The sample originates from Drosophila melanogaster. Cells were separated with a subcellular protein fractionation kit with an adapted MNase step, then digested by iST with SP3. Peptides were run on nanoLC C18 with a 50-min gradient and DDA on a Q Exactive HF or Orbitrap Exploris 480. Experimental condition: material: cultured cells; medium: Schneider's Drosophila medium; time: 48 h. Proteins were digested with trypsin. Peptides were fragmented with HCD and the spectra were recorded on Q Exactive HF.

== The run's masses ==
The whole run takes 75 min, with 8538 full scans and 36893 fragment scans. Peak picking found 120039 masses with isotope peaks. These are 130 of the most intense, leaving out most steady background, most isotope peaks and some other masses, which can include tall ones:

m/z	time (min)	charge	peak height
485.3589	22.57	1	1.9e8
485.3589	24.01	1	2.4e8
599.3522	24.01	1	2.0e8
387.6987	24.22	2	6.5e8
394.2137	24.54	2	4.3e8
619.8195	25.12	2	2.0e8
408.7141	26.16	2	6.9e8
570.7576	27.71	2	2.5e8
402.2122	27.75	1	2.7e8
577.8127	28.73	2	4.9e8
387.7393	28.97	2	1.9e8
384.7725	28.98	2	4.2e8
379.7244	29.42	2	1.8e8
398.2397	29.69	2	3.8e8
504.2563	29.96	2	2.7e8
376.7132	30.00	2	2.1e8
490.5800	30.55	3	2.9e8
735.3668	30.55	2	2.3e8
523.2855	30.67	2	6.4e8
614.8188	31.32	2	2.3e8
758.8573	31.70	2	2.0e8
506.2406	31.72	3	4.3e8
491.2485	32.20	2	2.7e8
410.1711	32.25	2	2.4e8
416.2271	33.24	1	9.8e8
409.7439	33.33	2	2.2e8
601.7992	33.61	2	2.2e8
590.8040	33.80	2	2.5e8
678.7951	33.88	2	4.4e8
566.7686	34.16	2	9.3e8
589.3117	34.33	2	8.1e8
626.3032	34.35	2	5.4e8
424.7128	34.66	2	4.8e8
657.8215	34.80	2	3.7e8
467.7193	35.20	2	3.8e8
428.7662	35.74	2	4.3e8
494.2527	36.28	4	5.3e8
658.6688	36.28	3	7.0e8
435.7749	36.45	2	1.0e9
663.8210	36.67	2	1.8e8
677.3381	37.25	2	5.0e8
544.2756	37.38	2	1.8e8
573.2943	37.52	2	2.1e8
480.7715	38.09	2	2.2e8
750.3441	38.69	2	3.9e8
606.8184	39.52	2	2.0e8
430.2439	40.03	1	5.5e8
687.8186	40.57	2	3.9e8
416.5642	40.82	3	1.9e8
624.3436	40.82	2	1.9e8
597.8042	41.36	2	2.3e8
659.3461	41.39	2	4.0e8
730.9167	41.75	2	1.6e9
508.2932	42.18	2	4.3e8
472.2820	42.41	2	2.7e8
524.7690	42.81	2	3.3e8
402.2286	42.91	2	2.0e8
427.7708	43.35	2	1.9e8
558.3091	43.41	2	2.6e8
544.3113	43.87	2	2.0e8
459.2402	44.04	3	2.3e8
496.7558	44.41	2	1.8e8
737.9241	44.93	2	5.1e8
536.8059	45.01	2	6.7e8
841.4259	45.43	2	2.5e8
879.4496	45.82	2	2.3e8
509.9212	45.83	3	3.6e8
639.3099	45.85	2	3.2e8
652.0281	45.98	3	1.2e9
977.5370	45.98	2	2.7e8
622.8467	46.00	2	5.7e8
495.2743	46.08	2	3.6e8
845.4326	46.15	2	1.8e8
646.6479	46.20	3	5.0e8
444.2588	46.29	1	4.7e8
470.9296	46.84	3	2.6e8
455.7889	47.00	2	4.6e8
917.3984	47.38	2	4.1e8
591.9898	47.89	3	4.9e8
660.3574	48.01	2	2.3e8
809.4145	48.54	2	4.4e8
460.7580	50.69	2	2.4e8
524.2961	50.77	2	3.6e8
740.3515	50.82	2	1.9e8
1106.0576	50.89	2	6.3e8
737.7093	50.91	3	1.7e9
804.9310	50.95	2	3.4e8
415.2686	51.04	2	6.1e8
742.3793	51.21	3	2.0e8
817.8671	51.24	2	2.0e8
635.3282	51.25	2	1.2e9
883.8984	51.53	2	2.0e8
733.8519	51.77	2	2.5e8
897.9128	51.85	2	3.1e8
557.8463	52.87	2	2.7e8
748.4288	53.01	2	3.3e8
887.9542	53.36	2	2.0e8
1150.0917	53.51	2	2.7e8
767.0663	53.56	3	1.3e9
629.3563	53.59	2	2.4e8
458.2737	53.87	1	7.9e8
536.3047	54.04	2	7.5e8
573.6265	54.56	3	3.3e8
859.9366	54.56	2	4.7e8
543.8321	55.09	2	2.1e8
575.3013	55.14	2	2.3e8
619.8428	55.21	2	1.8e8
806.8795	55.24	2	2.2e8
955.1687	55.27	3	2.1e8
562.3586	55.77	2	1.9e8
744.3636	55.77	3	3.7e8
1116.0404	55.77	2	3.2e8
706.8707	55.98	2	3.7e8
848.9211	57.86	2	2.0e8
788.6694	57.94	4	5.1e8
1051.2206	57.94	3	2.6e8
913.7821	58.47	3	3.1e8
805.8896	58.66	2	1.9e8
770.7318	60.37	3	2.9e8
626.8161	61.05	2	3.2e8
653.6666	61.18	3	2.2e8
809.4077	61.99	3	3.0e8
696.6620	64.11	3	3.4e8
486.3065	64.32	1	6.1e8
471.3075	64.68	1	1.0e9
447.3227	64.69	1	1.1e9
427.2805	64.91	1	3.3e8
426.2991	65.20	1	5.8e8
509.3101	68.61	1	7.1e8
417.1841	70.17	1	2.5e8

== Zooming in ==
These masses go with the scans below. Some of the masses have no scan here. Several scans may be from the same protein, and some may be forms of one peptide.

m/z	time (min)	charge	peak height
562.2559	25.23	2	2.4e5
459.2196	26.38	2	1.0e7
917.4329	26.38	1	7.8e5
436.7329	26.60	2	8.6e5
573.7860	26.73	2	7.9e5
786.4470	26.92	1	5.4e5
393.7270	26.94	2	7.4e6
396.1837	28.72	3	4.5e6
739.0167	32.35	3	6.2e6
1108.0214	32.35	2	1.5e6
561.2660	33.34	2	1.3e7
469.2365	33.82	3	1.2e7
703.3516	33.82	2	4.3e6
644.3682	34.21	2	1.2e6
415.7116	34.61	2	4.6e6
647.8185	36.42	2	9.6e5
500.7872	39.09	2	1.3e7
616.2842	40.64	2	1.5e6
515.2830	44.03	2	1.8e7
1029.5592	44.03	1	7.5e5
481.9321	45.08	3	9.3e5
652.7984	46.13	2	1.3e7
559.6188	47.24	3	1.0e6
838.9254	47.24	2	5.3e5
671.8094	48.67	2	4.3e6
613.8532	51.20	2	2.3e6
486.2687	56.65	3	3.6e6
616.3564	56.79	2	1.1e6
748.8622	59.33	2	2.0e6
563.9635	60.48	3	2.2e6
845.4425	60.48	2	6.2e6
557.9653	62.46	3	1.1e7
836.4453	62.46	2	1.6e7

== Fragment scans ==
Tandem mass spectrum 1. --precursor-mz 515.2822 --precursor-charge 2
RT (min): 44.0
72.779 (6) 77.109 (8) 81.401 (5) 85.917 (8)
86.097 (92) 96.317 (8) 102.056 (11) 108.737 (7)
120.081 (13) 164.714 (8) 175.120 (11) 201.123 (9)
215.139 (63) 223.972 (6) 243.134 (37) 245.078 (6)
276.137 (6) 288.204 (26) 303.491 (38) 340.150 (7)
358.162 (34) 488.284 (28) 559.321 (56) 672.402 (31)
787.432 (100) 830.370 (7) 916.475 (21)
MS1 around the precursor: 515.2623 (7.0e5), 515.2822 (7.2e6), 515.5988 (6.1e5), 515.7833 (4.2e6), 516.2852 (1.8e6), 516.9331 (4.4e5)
Assigned peaks: 175.120 is y1 +R | 288.204 is y2 +I | 488.284 is y4 +AE | 559.321 is y5 +A | 672.402 is y6 +L | 787.432 is y7 +D | 916.475 is y8 +E | 243.134 is b2 +LE | 358.162 is b3 +D | 340.150 is b3-H2O | 215.139 is a2 | 245.078 is internal-ED | 86.097 is Imm-L/I | 102.056 is Imm-E
Proposed sequence: LEDLAAEIR (prob. 99%)
Source protein: histidine--tRNA ligase (HisRS, Q8IQX8)

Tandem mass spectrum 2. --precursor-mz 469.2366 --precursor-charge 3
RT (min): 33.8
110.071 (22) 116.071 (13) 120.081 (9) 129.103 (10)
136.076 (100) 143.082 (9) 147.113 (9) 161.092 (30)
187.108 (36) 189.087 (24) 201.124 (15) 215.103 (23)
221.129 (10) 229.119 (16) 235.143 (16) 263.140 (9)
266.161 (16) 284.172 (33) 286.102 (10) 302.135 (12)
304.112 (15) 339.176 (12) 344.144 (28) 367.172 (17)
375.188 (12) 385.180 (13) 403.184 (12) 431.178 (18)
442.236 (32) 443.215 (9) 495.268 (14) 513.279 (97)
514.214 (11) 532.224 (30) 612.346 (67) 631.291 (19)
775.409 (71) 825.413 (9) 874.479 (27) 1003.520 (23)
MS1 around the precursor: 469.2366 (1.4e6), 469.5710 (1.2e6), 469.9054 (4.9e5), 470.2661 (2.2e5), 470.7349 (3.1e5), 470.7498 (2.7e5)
Assigned peaks: 147.113 is y1 +K | 284.172 is y2 +H | 442.236 is y4 +SA | 513.279 is y5 +A | 612.346 is y6 +V | 775.409 is y7 +Y | 874.479 is y8 +V | 1003.520 is y9 +E | 189.087 is b2 +TS | 304.112 is b3 +D | 403.184 is b4 +V | 532.224 is b5 +E | 631.291 is b6 +V | 129.103 is y1-H2O | 266.161 is y2-H2O | 495.268 is y5-H2O | 286.102 is b3-H2O | 514.214 is b5-H2O | 161.092 is a2 | 375.188 is a4 | 187.108 is internal-DV-CO | 201.124 is internal-VE-CO | 215.103 is internal-DV | 229.119 is internal-VE | 235.143 is internal-VY-CO | 263.140 is internal-VY | 302.135 is internal-SDV | 344.144 is internal-DVE | 367.172 is internal-ASAH | 431.178 is internal-SDVE | 443.215 is internal-DVEV | 110.071 is Imm-H | 136.076 is Imm-Y
Proposed sequence: TSDVEVYVASAHK (prob. 99%)
Source protein: histidine--tRNA ligase (HisRS, Q8IQX8)

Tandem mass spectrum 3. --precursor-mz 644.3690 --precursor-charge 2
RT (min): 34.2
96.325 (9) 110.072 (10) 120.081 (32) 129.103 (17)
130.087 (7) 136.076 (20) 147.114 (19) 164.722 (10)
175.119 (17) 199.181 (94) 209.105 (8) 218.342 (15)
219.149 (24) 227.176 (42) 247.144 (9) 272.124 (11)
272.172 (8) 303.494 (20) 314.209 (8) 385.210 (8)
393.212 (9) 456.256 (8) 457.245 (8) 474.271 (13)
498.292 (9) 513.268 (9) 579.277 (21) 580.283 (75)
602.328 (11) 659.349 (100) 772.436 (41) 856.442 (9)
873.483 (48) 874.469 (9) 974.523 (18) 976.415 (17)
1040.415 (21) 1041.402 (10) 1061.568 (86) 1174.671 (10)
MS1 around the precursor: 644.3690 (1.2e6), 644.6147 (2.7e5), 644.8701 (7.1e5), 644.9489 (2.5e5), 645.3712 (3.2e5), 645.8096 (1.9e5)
Assigned peaks: 147.114 is y1 +K | 474.271 is y4 +QQA | 602.328 is y5 +Q | 659.349 is y6 +G | 772.436 is y7 +I | 873.483 is y8 +T | 974.523 is y9 +T | 1061.568 is y10 +S | 227.176 is b2 +LL | 314.209 is b3 +S | 129.103 is y1-H2O | 130.087 is y1-NH3 | 456.256 is y4-H2O | 457.245 is y4-NH3 | 498.292 is b5-H2O | 199.181 is a2
Proposed sequence: LLSTTIGQQQAK (prob. 99%)
Source protein: Pseudouridylate synthase 7 homolog (Pus7, Q9VSK9)

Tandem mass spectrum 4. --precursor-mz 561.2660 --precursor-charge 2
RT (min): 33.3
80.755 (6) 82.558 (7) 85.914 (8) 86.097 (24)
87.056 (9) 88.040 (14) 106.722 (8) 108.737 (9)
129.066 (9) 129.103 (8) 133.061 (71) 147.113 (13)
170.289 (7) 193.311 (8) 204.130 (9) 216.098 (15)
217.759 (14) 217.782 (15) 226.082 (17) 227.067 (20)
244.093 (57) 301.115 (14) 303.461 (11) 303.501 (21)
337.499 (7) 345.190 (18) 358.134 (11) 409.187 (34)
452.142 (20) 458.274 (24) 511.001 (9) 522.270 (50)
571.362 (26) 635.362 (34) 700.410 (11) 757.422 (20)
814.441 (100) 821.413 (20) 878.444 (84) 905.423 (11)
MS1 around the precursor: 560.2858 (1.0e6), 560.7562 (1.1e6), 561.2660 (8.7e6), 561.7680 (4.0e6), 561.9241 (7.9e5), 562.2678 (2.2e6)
Assigned peaks: 409.187 is y3 +SM[Oxidation]R | 522.270 is y4 +L | 635.362 is y5 +I | 821.413 is y7 +GE | 878.444 is y8 +G | 244.093 is b2 +DQ | 301.115 is b3 +G | 358.134 is b4 +G | 345.190 is y3-CH4SO | 458.274 is y4-CH4SO | 757.422 is y7-CH4SO | 814.441 is y8-CH4SO | 226.082 is b2-H2O | 227.067 is b2-NH3 | 88.040 is a1 | 216.098 is a2 | 86.097 is Imm-L/I
Proposed sequence: DQGGEILSM[Oxidation]R (prob. 99%)
Source protein: histidine--tRNA ligase (HisRS, Q8IQX8)

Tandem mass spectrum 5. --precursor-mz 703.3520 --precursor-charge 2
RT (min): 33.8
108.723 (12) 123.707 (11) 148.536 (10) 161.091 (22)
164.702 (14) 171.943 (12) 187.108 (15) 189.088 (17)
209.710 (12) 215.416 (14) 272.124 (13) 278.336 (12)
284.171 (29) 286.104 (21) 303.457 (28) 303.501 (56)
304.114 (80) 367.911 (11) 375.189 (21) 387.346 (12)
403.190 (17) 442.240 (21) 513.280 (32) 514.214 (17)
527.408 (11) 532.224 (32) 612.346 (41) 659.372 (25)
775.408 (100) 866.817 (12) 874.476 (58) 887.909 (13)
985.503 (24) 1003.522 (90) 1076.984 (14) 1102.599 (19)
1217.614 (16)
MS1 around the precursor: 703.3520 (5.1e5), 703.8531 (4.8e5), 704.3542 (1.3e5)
Same neutral mass as scan 2, at another charge and at about the same time. The peaks in common include scan 2's b5, y2, y4, y5, y6, y7, y8 and y9.
Assigned peaks: 284.171 is y2 +HK | 442.240 is y4 +SA | 513.280 is y5 +A | 612.346 is y6 +V | 775.408 is y7 +Y | 874.476 is y8 +V | 1003.522 is y9 +E | 1102.599 is y10 +V | 1217.614 is y11 +D | 189.088 is b2 +TS | 304.114 is b3 +D | 532.224 is b5 +VE | 985.503 is y9-H2O | 286.104 is b3-H2O | 514.214 is b5-H2O | 161.091 is a2
Proposed sequence: TSDVEVYVASAHK (prob. 99%)
Source protein: histidine--tRNA ligase (HisRS, Q8IQX8)

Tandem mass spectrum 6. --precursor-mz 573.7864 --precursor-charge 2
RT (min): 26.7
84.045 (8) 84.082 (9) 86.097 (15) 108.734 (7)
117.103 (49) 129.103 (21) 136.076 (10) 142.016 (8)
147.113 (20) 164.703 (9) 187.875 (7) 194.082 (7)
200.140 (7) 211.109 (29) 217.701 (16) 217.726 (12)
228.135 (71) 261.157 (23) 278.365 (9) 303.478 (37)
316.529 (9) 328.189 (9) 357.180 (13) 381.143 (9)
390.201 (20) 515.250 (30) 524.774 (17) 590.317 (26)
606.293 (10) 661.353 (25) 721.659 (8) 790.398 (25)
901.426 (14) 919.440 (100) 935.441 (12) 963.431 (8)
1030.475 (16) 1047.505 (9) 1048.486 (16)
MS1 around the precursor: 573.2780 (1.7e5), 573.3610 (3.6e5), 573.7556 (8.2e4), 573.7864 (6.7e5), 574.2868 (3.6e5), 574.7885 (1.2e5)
Assigned peaks: 147.113 is y1 +K | 261.157 is y2 +N | 390.201 is y3 +E | 590.317 is y5 +SL | 661.353 is y6 +A | 790.398 is y7 +E | 919.440 is y8 +E | 1047.505 is y9 +Q | 228.135 is b2 +VQ | 357.180 is b3 +E | 129.103 is y1-H2O | 901.426 is y8-H2O | 1030.475 is y9-NH3 | 515.250 is y9-H2O^2 | 211.109 is b2-NH3 | 200.140 is a2 | 84.045 is Imm-E-H2O | 84.082 is Imm-K-NH3 | 86.097 is Imm-L/I
Proposed sequence: VQEEASLENK (prob. 99%)
Source protein: Pseudouridylate synthase 7 homolog (Pus7, Q9VSK9)

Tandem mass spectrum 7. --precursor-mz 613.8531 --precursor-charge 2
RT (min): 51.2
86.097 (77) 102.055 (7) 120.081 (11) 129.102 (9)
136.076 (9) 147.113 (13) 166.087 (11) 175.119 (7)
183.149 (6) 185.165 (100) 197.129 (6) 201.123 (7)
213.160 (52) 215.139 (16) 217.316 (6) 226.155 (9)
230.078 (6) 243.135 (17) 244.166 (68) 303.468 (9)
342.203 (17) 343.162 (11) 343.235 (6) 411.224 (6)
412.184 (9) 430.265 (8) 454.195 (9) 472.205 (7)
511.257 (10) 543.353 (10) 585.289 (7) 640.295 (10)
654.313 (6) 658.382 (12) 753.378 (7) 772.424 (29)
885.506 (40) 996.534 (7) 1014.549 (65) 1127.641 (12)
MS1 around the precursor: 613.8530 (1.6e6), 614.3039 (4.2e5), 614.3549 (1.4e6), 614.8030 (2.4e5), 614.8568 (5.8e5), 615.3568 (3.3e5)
Assigned peaks: 147.113 is y1 +K | 244.166 is y2 +P | 343.235 is y3 +V | 430.265 is y4 +S | 543.353 is y5 +L | 658.382 is y6 +D | 772.424 is y7 +N | 885.506 is y8 +L | 1014.549 is y9 +E | 1127.641 is y10 +L | 213.160 is b2 +VL | 342.203 is b3 +E | 129.102 is y1-H2O | 226.155 is y2-H2O | 996.534 is y9-H2O | 185.165 is a2 | 197.129 is internal-VP | 201.123 is internal-LS | 215.139 is internal-LE-CO | 230.078 is internal-ND | 243.135 is internal-LE | 343.162 is internal-LND | 472.205 is internal-ELND | 86.097 is Imm-L/I | 102.055 is Imm-E
Proposed sequence: VLELNDLSVPK (prob. 99%)
Source protein: Pseudouridylate synthase 7 homolog (Pus7, Q9VSK9)

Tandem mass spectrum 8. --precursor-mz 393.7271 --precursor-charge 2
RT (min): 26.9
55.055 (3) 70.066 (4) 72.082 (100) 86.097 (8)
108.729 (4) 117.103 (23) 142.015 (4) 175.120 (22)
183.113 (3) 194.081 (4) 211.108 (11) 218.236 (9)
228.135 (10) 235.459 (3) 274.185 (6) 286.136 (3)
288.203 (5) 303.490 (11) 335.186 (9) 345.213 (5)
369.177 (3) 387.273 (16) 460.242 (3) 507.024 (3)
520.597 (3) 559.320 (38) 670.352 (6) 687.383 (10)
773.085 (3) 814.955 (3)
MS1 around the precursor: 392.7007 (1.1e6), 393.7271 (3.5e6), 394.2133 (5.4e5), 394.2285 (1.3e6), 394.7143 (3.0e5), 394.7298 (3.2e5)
Assigned peaks: 175.120 is y1 +R | 274.185 is y2 +V | 387.273 is y3 +L | 559.320 is y5 +GD | 687.383 is y6 +Q | 228.135 is b2 +VQ | 670.352 is y6-NH3 | 335.186 is y6-H2O^2 | 211.108 is b2-NH3 | 72.082 is Imm-V | 86.097 is Imm-L/I
Proposed sequence: VQGDLVR (prob. 99%)
Source protein: histidine--tRNA ligase (HisRS, Q8IQX8)

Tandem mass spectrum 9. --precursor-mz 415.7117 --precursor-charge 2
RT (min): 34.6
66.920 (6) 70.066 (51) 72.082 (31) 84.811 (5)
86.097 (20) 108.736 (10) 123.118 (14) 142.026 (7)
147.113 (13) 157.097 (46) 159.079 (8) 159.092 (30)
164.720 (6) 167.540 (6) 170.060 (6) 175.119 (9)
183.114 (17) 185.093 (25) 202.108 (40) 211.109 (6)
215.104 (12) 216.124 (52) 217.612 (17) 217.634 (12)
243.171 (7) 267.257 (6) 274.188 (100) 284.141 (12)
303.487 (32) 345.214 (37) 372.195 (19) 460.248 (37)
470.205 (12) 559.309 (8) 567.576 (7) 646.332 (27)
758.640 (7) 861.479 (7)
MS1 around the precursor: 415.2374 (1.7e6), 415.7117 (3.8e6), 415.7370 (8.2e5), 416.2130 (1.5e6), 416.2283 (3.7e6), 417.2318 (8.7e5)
Assigned peaks: 175.119 is y1 +R | 274.188 is y2 +V | 460.248 is y4 +AD | 646.332 is y5 +W | 372.195 is y6^2 +P | 185.093 is b2 +SP | 157.097 is a2 | 215.104 is internal-DV | 284.141 is internal-PW | 470.205 is internal-PWAD | 70.066 is Imm-P | 72.082 is Imm-V | 159.092 is Imm-W
Proposed sequence: SPWADVR (prob. 95%)
Source protein: histidine--tRNA ligase (HisRS, Q8IQX8)

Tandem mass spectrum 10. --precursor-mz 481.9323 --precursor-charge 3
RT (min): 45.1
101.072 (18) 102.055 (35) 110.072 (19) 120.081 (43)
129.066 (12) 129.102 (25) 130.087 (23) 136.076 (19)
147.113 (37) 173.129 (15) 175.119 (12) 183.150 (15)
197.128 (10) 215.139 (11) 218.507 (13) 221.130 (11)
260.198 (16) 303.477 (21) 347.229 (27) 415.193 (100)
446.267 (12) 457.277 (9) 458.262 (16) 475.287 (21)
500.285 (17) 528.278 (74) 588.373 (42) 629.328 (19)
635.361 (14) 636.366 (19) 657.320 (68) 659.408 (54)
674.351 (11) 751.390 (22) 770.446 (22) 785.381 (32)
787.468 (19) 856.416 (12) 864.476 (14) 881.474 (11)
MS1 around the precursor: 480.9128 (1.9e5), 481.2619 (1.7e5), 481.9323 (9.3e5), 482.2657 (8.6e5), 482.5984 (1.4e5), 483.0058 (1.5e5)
Assigned peaks: 147.113 is y1 +K | 260.198 is y2 +L | 347.229 is y3 +S | 475.287 is y4 +Q | 588.373 is y5 +L | 659.408 is y6 +A | 787.468 is y7 +Q | 415.193 is b3 +REE | 528.278 is b4 +I | 657.320 is b5 +E | 785.381 is b6 +Q | 856.416 is b7 +A | 129.102 is y1-H2O | 130.087 is y1-NH3 | 457.277 is y4-H2O | 458.262 is y4-NH3 | 770.446 is y7-NH3 | 500.285 is a4 | 629.328 is a5 | 101.072 is Imm-Q | 102.055 is Imm-E
Proposed sequence: REEIEQALQSLK (prob. 99%)
Source protein: Pseudouridylate synthase 7 homolog (Pus7, Q9VSK9)

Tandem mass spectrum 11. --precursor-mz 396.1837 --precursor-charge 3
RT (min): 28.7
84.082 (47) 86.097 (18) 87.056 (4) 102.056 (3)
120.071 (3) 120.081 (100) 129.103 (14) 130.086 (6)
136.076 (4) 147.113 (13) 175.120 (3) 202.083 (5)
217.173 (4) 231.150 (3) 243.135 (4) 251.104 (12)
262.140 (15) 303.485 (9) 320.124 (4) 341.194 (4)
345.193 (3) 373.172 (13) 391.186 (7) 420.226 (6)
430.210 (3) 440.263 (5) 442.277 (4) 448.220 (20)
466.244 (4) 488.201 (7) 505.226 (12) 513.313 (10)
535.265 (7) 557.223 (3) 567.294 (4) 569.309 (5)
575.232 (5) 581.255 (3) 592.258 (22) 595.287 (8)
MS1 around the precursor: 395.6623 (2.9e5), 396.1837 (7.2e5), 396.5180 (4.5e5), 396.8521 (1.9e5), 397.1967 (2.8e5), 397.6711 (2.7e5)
Assigned peaks: none made
Proposed sequence: unidentified

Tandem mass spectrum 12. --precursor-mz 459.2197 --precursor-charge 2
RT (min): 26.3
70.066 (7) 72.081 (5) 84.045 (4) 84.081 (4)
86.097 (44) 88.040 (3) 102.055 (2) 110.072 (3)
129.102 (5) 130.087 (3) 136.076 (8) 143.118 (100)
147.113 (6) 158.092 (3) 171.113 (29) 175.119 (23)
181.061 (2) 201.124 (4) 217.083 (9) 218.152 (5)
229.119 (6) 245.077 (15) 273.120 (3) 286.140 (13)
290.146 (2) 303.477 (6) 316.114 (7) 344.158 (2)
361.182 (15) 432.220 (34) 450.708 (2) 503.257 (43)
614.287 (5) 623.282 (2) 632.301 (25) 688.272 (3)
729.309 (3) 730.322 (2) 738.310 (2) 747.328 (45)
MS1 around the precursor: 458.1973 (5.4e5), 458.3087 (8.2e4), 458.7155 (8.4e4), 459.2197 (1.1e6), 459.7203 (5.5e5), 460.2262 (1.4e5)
Assigned peaks: 175.119 is y1 +R | 290.146 is y2 +D | 361.182 is y3 +A | 432.220 is y4 +A | 503.257 is y5 +A | 632.301 is y6 +E | 747.328 is y7 +D | 171.113 is b2 +GL | 286.140 is b3 +D | 158.092 is y1-NH3 | 273.120 is y2-NH3 | 344.158 is y3-NH3 | 614.287 is y6-H2O | 143.118 is a2 | 450.708 is precursor-NH3^2 | 201.124 is internal-LD-CO | 217.083 is internal-DE-CO | 229.119 is internal-LD | 245.077 is internal-DE | 316.114 is internal-DEA | 84.045 is Imm-E-H2O | 86.097 is Imm-L/I | 88.040 is Imm-D | 102.055 is Imm-E
Proposed sequence: GLDEAAADR (prob. 99%)
Source protein: histidine--tRNA ligase (HisRS, Q8IQX8)

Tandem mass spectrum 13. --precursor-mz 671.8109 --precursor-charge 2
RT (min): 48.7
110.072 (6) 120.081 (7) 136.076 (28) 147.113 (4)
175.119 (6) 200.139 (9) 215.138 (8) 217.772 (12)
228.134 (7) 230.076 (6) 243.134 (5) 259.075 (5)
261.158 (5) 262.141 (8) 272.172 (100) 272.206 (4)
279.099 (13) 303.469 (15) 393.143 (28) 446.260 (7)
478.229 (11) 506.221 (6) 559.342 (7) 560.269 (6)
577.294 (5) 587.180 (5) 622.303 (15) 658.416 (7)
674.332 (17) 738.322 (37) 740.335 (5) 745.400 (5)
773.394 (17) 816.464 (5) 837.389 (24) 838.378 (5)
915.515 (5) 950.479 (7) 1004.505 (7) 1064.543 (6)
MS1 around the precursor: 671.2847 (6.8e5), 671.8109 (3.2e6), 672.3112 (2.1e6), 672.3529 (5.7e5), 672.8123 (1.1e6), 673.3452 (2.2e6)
Assigned peaks: 175.119 is y1 +R | 272.172 is y2 +P | 738.322 is y6 | 837.389 is y7 +V | 950.479 is y8 +L | 279.099 is b2 +YD | 393.143 is b3 +N | 506.221 is b4 +L | 773.394 is y7-CH4SO | 478.229 is a4 | 200.139 is internal-NL-CO | 228.134 is internal-NL | 230.076 is internal-DN | 120.081 is Imm-F | 136.076 is Imm-Y
Proposed sequence: YDNLVGM[Oxidation]FDPR (prob. 99%)
Source protein: histidine--tRNA ligase (HisRS, Q8IQX8)

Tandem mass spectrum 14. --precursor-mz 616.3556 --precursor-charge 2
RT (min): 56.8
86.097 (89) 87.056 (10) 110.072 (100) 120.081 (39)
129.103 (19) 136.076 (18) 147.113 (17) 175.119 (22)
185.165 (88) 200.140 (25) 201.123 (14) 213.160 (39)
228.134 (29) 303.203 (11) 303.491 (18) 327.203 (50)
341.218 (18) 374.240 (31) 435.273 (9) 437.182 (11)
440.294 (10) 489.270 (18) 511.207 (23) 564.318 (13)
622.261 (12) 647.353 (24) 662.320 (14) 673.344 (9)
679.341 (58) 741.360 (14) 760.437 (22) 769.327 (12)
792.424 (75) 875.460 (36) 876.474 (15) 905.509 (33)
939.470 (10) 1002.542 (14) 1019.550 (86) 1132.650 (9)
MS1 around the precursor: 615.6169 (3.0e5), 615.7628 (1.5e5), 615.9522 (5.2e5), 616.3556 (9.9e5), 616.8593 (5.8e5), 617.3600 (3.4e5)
Assigned peaks: 147.113 is y1 +K | 303.203 is y3 +GV | 374.240 is y4 +A | 489.270 is y5 +D | 679.341 is y6 +W[Trp->Kynurenin] | 792.424 is y7 +L | 905.509 is y8 +L | 1019.550 is y9 +N | 213.160 is b2 +VL | 327.203 is b3 +N | 129.103 is y1-H2O | 662.320 is y6-NH3 | 185.165 is a2 | 200.140 is internal-LN-CO | 228.134 is internal-LN | 341.218 is internal-LNL | 86.097 is Imm-L/I | 87.056 is Imm-N
Proposed sequence: VLNLLW[Trp->Kynurenin]DAGVK (prob. 90%)
Source protein: histidine--tRNA ligase (HisRS, Q8IQX8)

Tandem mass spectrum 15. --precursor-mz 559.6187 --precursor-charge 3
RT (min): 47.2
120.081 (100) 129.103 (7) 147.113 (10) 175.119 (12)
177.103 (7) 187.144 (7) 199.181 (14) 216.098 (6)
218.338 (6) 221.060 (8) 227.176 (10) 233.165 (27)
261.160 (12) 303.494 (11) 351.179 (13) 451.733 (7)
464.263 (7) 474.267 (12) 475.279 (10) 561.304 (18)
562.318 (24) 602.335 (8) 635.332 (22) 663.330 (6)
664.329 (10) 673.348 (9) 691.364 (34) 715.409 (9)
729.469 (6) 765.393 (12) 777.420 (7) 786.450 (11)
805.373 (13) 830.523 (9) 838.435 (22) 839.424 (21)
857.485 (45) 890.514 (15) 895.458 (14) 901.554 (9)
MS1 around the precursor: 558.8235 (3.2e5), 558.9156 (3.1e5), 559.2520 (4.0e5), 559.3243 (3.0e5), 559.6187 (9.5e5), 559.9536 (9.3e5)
Assigned peaks: 147.113 is y1 +K | 562.318 is y5 | 691.364 is y6 +E | 838.435 is y7 +F | 895.458 is y8 +G | 351.179 is b3 +NVH | 464.263 is b4 +I | 635.332 is b6 +GN | 839.424 is b8 +FG | 129.103 is y1-H2O | 673.348 is y6-H2O | 216.098 is internal-NT | 120.081 is Imm-F
Proposed sequence: NVHIGNFGFESNTLK (prob. 99%)
Source protein: Pseudouridylate synthase 7 homolog (Pus7, Q9VSK9)
Likely co-fragmented peptide: FIAALQEAVR [z=2] - 175.119 is y1 | 261.160 is b2 | 474.267 is y4 | 715.409 is y6 | 786.450 is y7 | 857.485 is y8

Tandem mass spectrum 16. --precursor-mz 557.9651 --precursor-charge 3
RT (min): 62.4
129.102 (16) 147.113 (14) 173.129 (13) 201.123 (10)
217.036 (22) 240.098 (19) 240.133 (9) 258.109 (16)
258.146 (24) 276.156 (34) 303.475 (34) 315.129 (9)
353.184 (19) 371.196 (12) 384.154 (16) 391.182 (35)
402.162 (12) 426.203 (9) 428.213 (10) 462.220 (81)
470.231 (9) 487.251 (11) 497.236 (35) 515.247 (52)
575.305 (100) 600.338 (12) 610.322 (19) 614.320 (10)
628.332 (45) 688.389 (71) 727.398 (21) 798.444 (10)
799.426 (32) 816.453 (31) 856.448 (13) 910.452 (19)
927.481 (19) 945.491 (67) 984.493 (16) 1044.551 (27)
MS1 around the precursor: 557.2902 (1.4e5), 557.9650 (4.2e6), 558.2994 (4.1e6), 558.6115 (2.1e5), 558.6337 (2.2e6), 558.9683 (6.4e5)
Assigned peaks: 147.113 is y1 +K | 276.156 is y2 +E | 391.182 is y3 +N[Deamidated] | 462.220 is y4 +A | 575.305 is y5 +L | 688.389 is y6 +L | 816.453 is y7 +Q | 945.491 is y8 +E | 1044.551 is y9 +V | 201.123 is b2 +LS | 258.146 is b3 +G | 515.247 is b6 +GAE | 628.332 is b7 +L | 727.398 is b8 +V | 856.448 is b9 +E | 984.493 is b10 +Q | 129.102 is y1-H2O | 798.444 is y7-H2O | 799.426 is y7-NH3 | 927.481 is y8-H2O | 240.133 is b3-H2O | 497.236 is b6-H2O | 610.322 is b7-H2O | 173.129 is a2 | 487.251 is a6 | 600.338 is a7 | 240.098 is internal-EQ-H2O | 258.109 is internal-EQ | 315.129 is internal-GGAE | 353.184 is internal-EQL-H2O | 371.196 is internal-EQL
Proposed sequence: LSGGAELVEQLLAN[Deamidated]EK (prob. 99%)
Source protein: histidine--tRNA ligase (HisRS, Q8IQX8)

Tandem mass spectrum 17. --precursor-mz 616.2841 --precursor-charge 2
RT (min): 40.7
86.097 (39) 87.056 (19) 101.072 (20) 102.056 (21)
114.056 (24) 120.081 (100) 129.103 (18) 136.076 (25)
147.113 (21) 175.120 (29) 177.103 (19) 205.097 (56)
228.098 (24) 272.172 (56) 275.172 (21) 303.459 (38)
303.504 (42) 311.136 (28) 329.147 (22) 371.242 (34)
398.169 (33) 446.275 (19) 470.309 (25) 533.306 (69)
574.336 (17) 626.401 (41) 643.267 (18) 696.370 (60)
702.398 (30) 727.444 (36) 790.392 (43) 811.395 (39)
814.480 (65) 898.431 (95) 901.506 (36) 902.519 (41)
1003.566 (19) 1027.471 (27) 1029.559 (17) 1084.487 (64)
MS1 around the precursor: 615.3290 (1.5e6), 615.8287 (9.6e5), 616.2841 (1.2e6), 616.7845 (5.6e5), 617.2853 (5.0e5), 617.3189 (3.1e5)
Assigned peaks: 175.120 is y1 +R | 446.275 is y4 +SAL | 533.306 is y5 +S | 696.370 is y6 +Y | 811.395 is y7 +D | 898.431 is y8 +S | 1027.471 is y9 +E | 1084.487 is y10 +G | 205.097 is b2 +FG | 177.103 is a2 | 86.097 is Imm-L/I | 102.056 is Imm-E | 120.081 is Imm-F | 136.076 is Imm-Y
Proposed sequence: FGESDYSSALR (prob. 99%)
Source protein: Pseudouridylate synthase 7 homolog (Pus7, Q9VSK9)

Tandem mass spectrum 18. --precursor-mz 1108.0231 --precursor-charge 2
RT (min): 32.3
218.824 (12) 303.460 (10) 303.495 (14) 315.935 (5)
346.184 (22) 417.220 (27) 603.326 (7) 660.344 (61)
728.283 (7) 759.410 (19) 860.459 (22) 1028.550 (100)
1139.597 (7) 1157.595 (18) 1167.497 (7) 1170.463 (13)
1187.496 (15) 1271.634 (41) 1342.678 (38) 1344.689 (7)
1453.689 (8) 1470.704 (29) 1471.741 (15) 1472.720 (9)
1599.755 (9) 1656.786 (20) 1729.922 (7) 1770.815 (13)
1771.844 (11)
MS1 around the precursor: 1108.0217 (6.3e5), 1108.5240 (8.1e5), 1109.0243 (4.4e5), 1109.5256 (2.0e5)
Assigned peaks: 346.184 is y4 | 417.220 is y5 +A | 603.326 is y7 +SV | 660.344 is y8 +G | 759.410 is y9 +V | 860.459 is y10 +T | 1028.550 is y12 +PA | 1157.595 is y13 +E | 1271.634 is y14 +N | 1342.678 is y15 +A | 1599.755 is y17 +EQ | 1656.786 is y18 +G | 1770.815 is y19 +N | 1187.496 is b11 | 1139.597 is y13-H2O | 1453.689 is y16-NH3 | 728.283 is b7-NH3 | 1170.463 is b11-NH3
Proposed sequence: TSQQNGEQANEPATVGSVAGGGR (prob. 99%)
Source protein: histidine--tRNA ligase (HisRS, Q8IQX8)

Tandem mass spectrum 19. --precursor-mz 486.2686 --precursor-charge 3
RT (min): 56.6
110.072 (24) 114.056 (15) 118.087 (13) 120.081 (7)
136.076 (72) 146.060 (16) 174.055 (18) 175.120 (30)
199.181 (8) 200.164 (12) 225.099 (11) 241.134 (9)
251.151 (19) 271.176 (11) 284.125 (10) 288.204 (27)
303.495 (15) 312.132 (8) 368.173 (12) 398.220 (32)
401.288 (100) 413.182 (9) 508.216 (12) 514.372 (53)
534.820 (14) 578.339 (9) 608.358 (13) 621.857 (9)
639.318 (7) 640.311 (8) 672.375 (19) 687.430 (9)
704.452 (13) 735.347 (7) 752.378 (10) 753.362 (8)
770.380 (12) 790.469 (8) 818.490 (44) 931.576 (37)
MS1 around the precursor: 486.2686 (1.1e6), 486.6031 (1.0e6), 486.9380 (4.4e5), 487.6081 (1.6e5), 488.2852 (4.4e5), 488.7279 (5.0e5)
Assigned peaks: none made
Proposed sequence: unassigned

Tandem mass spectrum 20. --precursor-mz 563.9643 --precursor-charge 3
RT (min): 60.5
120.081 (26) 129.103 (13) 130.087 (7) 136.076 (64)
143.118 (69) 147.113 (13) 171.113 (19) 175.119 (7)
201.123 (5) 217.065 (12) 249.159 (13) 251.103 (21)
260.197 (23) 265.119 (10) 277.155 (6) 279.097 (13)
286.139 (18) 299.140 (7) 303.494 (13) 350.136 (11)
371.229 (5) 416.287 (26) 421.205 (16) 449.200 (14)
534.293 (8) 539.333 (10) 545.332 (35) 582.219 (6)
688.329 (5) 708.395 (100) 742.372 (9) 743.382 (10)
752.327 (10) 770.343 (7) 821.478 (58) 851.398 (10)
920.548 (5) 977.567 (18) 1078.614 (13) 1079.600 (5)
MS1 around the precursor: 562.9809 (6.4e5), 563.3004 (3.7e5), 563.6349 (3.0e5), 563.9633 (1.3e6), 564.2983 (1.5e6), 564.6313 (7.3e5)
Assigned peaks: 147.113 is y1 +K | 260.197 is y2 +L | 416.287 is y4 +GV | 545.332 is y5 +E | 708.395 is y6 +Y | 821.478 is y7 +I | 920.548 is y8 +V | 977.567 is y9 +G | 1078.614 is y10 +T | 171.113 is b2 +GL | 286.139 is b3 +D | 449.200 is b4 +Y | 770.343 is b7 +YTG | 129.103 is y1-H2O | 130.087 is y1-NH3 | 752.327 is b7-H2O | 851.398 is b8-H2O | 143.118 is a2 | 421.205 is a4 | 249.159 is internal-IY-CO | 251.103 is internal-DY-CO | 265.119 is internal-YT | 277.155 is internal-IY | 279.097 is internal-DY | 350.136 is internal-YEG | 371.229 is internal-TGVI | 136.076 is Imm-Y
Proposed sequence: GLDYYTGVIYEGVLK (prob. 99%)
Source protein: histidine--tRNA ligase (HisRS, Q8IQX8)

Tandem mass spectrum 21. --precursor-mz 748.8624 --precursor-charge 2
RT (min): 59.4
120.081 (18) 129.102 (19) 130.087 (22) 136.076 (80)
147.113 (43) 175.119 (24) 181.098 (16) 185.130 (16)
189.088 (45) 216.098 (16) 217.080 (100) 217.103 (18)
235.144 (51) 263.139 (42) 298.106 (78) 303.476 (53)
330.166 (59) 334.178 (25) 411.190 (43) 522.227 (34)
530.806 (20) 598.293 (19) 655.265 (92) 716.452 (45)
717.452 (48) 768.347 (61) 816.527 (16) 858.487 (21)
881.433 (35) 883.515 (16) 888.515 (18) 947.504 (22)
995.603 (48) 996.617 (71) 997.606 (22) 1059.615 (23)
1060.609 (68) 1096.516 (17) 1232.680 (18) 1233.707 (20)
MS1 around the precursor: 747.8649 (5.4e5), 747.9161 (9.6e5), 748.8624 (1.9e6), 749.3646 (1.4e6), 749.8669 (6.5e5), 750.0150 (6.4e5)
Assigned peaks: none made
Proposed sequence: unidentified

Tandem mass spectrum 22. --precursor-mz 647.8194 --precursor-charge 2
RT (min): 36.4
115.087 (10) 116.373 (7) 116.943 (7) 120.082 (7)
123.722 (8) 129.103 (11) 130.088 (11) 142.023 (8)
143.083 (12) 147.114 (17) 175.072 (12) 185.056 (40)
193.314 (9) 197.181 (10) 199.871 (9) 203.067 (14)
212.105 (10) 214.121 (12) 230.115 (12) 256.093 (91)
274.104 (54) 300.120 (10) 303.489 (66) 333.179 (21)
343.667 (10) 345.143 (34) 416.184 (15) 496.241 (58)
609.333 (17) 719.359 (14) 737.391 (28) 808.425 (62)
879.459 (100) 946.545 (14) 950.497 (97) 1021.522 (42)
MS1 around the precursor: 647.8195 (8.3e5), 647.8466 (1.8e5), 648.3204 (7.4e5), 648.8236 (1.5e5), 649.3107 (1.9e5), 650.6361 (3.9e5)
Assigned peaks: 147.114 is y1 +K | 333.179 is y3 +GE | 496.241 is y4 +Y | 609.333 is y5 +I | 737.391 is y6 +Q | 808.425 is y7 +A | 879.459 is y8 +A | 950.497 is y9 +A | 1021.522 is y10 +A | 203.067 is b2 +DS | 274.104 is b3 +A | 345.143 is b4 +A | 416.184 is b5 +A | 129.103 is y1-H2O | 130.088 is y1-NH3 | 719.359 is y6-H2O | 185.056 is b2-H2O | 256.093 is b3-H2O | 175.072 is a2 | 115.087 is internal-AA-CO | 143.083 is internal-AA | 212.105 is internal-SAA-H2O | 214.121 is internal-AAA | 230.115 is internal-SAA
Proposed sequence: DSAAAAAQIYGEK (prob. 99%)
Source protein: Pseudouridylate synthase 7 homolog (Pus7, Q9VSK9)

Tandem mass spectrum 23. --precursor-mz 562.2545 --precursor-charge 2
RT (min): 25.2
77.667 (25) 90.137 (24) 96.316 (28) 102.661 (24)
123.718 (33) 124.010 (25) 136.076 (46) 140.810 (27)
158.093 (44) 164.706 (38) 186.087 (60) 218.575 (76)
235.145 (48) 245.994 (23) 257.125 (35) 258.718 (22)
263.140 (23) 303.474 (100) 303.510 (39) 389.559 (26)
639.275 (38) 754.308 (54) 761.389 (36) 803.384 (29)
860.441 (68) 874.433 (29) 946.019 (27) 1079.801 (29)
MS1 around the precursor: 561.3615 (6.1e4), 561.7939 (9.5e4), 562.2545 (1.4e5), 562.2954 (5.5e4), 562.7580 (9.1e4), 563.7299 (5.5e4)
Assigned peaks: 639.275 is y5 | 754.308 is y6 +D | 186.087 is b2 +NA | 257.125 is b3 +A | 803.384 is y7-CH4SO | 158.093 is a2
Proposed sequence: NAALDSTEM[Oxidation]R (prob. 75%)
Source protein: Importin subunit alpha (Kap-alpha1, O76521), if the peptide is right

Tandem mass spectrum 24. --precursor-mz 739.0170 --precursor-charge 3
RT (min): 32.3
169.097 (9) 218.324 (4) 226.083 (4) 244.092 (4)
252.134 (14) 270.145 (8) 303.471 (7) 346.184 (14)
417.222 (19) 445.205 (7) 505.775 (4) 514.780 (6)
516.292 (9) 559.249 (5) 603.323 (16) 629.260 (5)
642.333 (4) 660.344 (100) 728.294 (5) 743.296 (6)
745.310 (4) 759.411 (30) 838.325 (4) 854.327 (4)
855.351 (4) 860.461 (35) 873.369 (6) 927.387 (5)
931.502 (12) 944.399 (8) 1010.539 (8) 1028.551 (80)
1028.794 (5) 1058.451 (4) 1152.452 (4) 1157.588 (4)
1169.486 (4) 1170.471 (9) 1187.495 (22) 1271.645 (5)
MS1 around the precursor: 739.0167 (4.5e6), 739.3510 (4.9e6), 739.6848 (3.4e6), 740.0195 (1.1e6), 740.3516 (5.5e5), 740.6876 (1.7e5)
The same neutral mass as scan 18, in a different charge state and at about the same time. The peaks in common include scan 18's y5, y7, y8, y9, y10, y12, y13 and y14.
Assigned peaks: 346.184 is y4 | 417.222 is y5 +A | 516.292 is y6 +V | 603.323 is y7 +S | 660.344 is y8 +G | 759.411 is y9 +V | 860.461 is y10 +T | 931.502 is y11 +A | 1028.551 is y12 +P | 514.780 is y12^2 | 1157.588 is y13 +E | 1271.645 is y14 +N | 445.205 is b4 | 559.249 is b5 +N | 745.310 is b7 +GE | 873.369 is b8 +Q | 1058.451 is b10 +AN | 1187.495 is b11 +E | 642.333 is y8-H2O | 1010.539 is y12-H2O | 505.775 is y12-H2O^2 | 927.387 is b9-NH3 | 1169.486 is b11-H2O | 1170.471 is b11-NH3 | 169.097 is internal-PA | 226.083 is internal-NE-H2O | 244.092 is internal-NE | 252.134 is internal-PAT-H2O | 270.145 is internal-PAT
Proposed sequence: TSQQNGEQANEPATVGSVAGGGR (prob. 99%)
Source protein: histidine--tRNA ligase (HisRS, Q8IQX8)

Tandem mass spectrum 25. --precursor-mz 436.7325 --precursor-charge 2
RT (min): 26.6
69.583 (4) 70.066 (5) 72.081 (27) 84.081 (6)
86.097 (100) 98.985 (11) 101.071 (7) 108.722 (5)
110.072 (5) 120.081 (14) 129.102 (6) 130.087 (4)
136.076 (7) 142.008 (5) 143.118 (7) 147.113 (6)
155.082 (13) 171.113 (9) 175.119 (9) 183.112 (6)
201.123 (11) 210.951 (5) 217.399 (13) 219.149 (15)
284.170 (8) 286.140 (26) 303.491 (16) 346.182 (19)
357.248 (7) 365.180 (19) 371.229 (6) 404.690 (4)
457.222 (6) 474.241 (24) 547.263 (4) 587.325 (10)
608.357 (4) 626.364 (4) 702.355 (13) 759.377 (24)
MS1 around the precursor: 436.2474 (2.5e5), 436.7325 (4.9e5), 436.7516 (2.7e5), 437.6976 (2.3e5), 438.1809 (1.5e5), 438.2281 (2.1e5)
Assigned peaks: 175.119 is y1 +R | 346.182 is y3 +GN | 474.241 is y4 +Q | 587.325 is y5 +L | 702.355 is y6 +D | 759.377 is y7 +G | 171.113 is b2 +LG | 286.140 is b3 +D | 143.118 is a2 | 86.097 is Imm-L/I | 101.071 is Imm-Q
Proposed sequence: LGDLQGNR (prob. 99%)
Source protein: Pseudouridylate synthase 7 homolog (Pus7, Q9VSK9)

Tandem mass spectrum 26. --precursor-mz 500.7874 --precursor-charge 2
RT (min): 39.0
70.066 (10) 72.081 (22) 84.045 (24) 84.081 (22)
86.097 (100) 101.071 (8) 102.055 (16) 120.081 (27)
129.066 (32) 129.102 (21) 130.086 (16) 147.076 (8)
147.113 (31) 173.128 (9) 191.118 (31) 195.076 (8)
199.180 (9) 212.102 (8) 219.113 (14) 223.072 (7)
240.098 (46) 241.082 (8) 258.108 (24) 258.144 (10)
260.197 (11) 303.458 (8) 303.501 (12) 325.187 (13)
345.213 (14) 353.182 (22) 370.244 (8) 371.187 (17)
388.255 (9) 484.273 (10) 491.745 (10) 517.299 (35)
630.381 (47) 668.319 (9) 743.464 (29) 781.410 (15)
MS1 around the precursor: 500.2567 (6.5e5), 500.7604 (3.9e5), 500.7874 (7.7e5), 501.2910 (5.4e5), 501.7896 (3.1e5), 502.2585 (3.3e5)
Assigned peaks: 147.113 is y1 +K | 260.197 is y2 +I | 388.255 is y3 +Q | 517.299 is y4 +E | 630.381 is y5 +L | 743.464 is y6 +I | 258.108 is b2 +EQ | 371.187 is b3 +I | 484.273 is b4 +L | 129.102 is y1-H2O | 130.086 is y1-NH3 | 370.244 is y3-H2O | 240.098 is b2-H2O | 241.082 is b2-NH3 | 353.182 is b3-H2O | 102.055 is a1 | 84.045 is Imm-E-H2O | 84.081 is Imm-K-NH3 | 86.097 is Imm-L/I | 101.071 is Imm-Q
Proposed sequence: EQILEQIK (prob. 99%)
Source protein: histidine--tRNA ligase (HisRS, Q8IQX8)

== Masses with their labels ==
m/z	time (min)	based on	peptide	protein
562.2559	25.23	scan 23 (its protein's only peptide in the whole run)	NAALDSTEM[Oxidation]R (uncertain)	Kap-alpha1, if the peptide is right (rests on one peptide)
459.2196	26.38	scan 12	GLDEAAADR	HisRS
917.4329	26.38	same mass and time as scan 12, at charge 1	GLDEAAADR	HisRS
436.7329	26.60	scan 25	LGDLQGNR	Pus7
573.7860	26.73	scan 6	VQEEASLENK	Pus7
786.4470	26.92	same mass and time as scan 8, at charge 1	VQGDLVR	HisRS
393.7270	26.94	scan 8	VQGDLVR	HisRS
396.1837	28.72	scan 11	unknown	-
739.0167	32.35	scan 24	TSQQNGEQANEPATVGSVAGGGR	HisRS
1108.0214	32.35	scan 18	TSQQNGEQANEPATVGSVAGGGR	HisRS
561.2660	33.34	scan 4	DQGGEILSM[Oxidation]R	HisRS
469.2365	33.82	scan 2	TSDVEVYVASAHK	HisRS
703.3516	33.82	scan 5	TSDVEVYVASAHK	HisRS
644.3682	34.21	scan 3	LLSTTIGQQQAK	Pus7
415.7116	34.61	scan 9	SPWADVR	HisRS
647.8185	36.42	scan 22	DSAAAAAQIYGEK	Pus7
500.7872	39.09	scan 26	EQILEQIK	HisRS
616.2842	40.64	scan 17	FGESDYSSALR	Pus7
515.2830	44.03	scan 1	LEDLAAEIR	HisRS
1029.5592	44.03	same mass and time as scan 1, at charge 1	LEDLAAEIR	HisRS
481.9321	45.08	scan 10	REEIEQALQSLK	Pus7
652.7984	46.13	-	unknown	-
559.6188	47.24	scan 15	NVHIGNFGFESNTLK	Pus7
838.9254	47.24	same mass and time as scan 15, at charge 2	NVHIGNFGFESNTLK	Pus7
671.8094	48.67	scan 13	YDNLVGM[Oxidation]FDPR	HisRS
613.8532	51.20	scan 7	VLELNDLSVPK	Pus7
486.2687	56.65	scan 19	unknown	-
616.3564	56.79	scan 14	VLNLLW[Trp->Kynurenin]DAGVK	HisRS
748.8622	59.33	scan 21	unknown	-
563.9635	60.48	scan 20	GLDYYTGVIYEGVLK	HisRS
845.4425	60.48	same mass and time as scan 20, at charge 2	GLDYYTGVIYEGVLK	HisRS
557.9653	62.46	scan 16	LSGGAELVEQLLAN[Deamidated]EK	HisRS
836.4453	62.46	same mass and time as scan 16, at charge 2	LSGGAELVEQLLAN[Deamidated]EK	HisRS

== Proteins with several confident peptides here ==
- Scans 1, 2, 4, 5, 8, 9, 12, 13, 14, 16, 18, 20, 24 and 26: 12 peptides of histidine--tRNA ligase (HisRS, Q8IQX8). These scans cover residues 6-20, 164-173, 289-295, 303-311, 318-333, 372-386, 398-431, 464-476, 485-495 and 549-557 of its 564 residues.
- Scans 3, 6, 7, 10, 15, 17, 22 and 25: 8 peptides of Pseudouridylate synthase 7 homolog (Pus7, Q9VSK9). These scans cover residues 88-98, 171-182, 185-194, 302-324, 337-348, 411-423 and 436-446 of its 734 residues.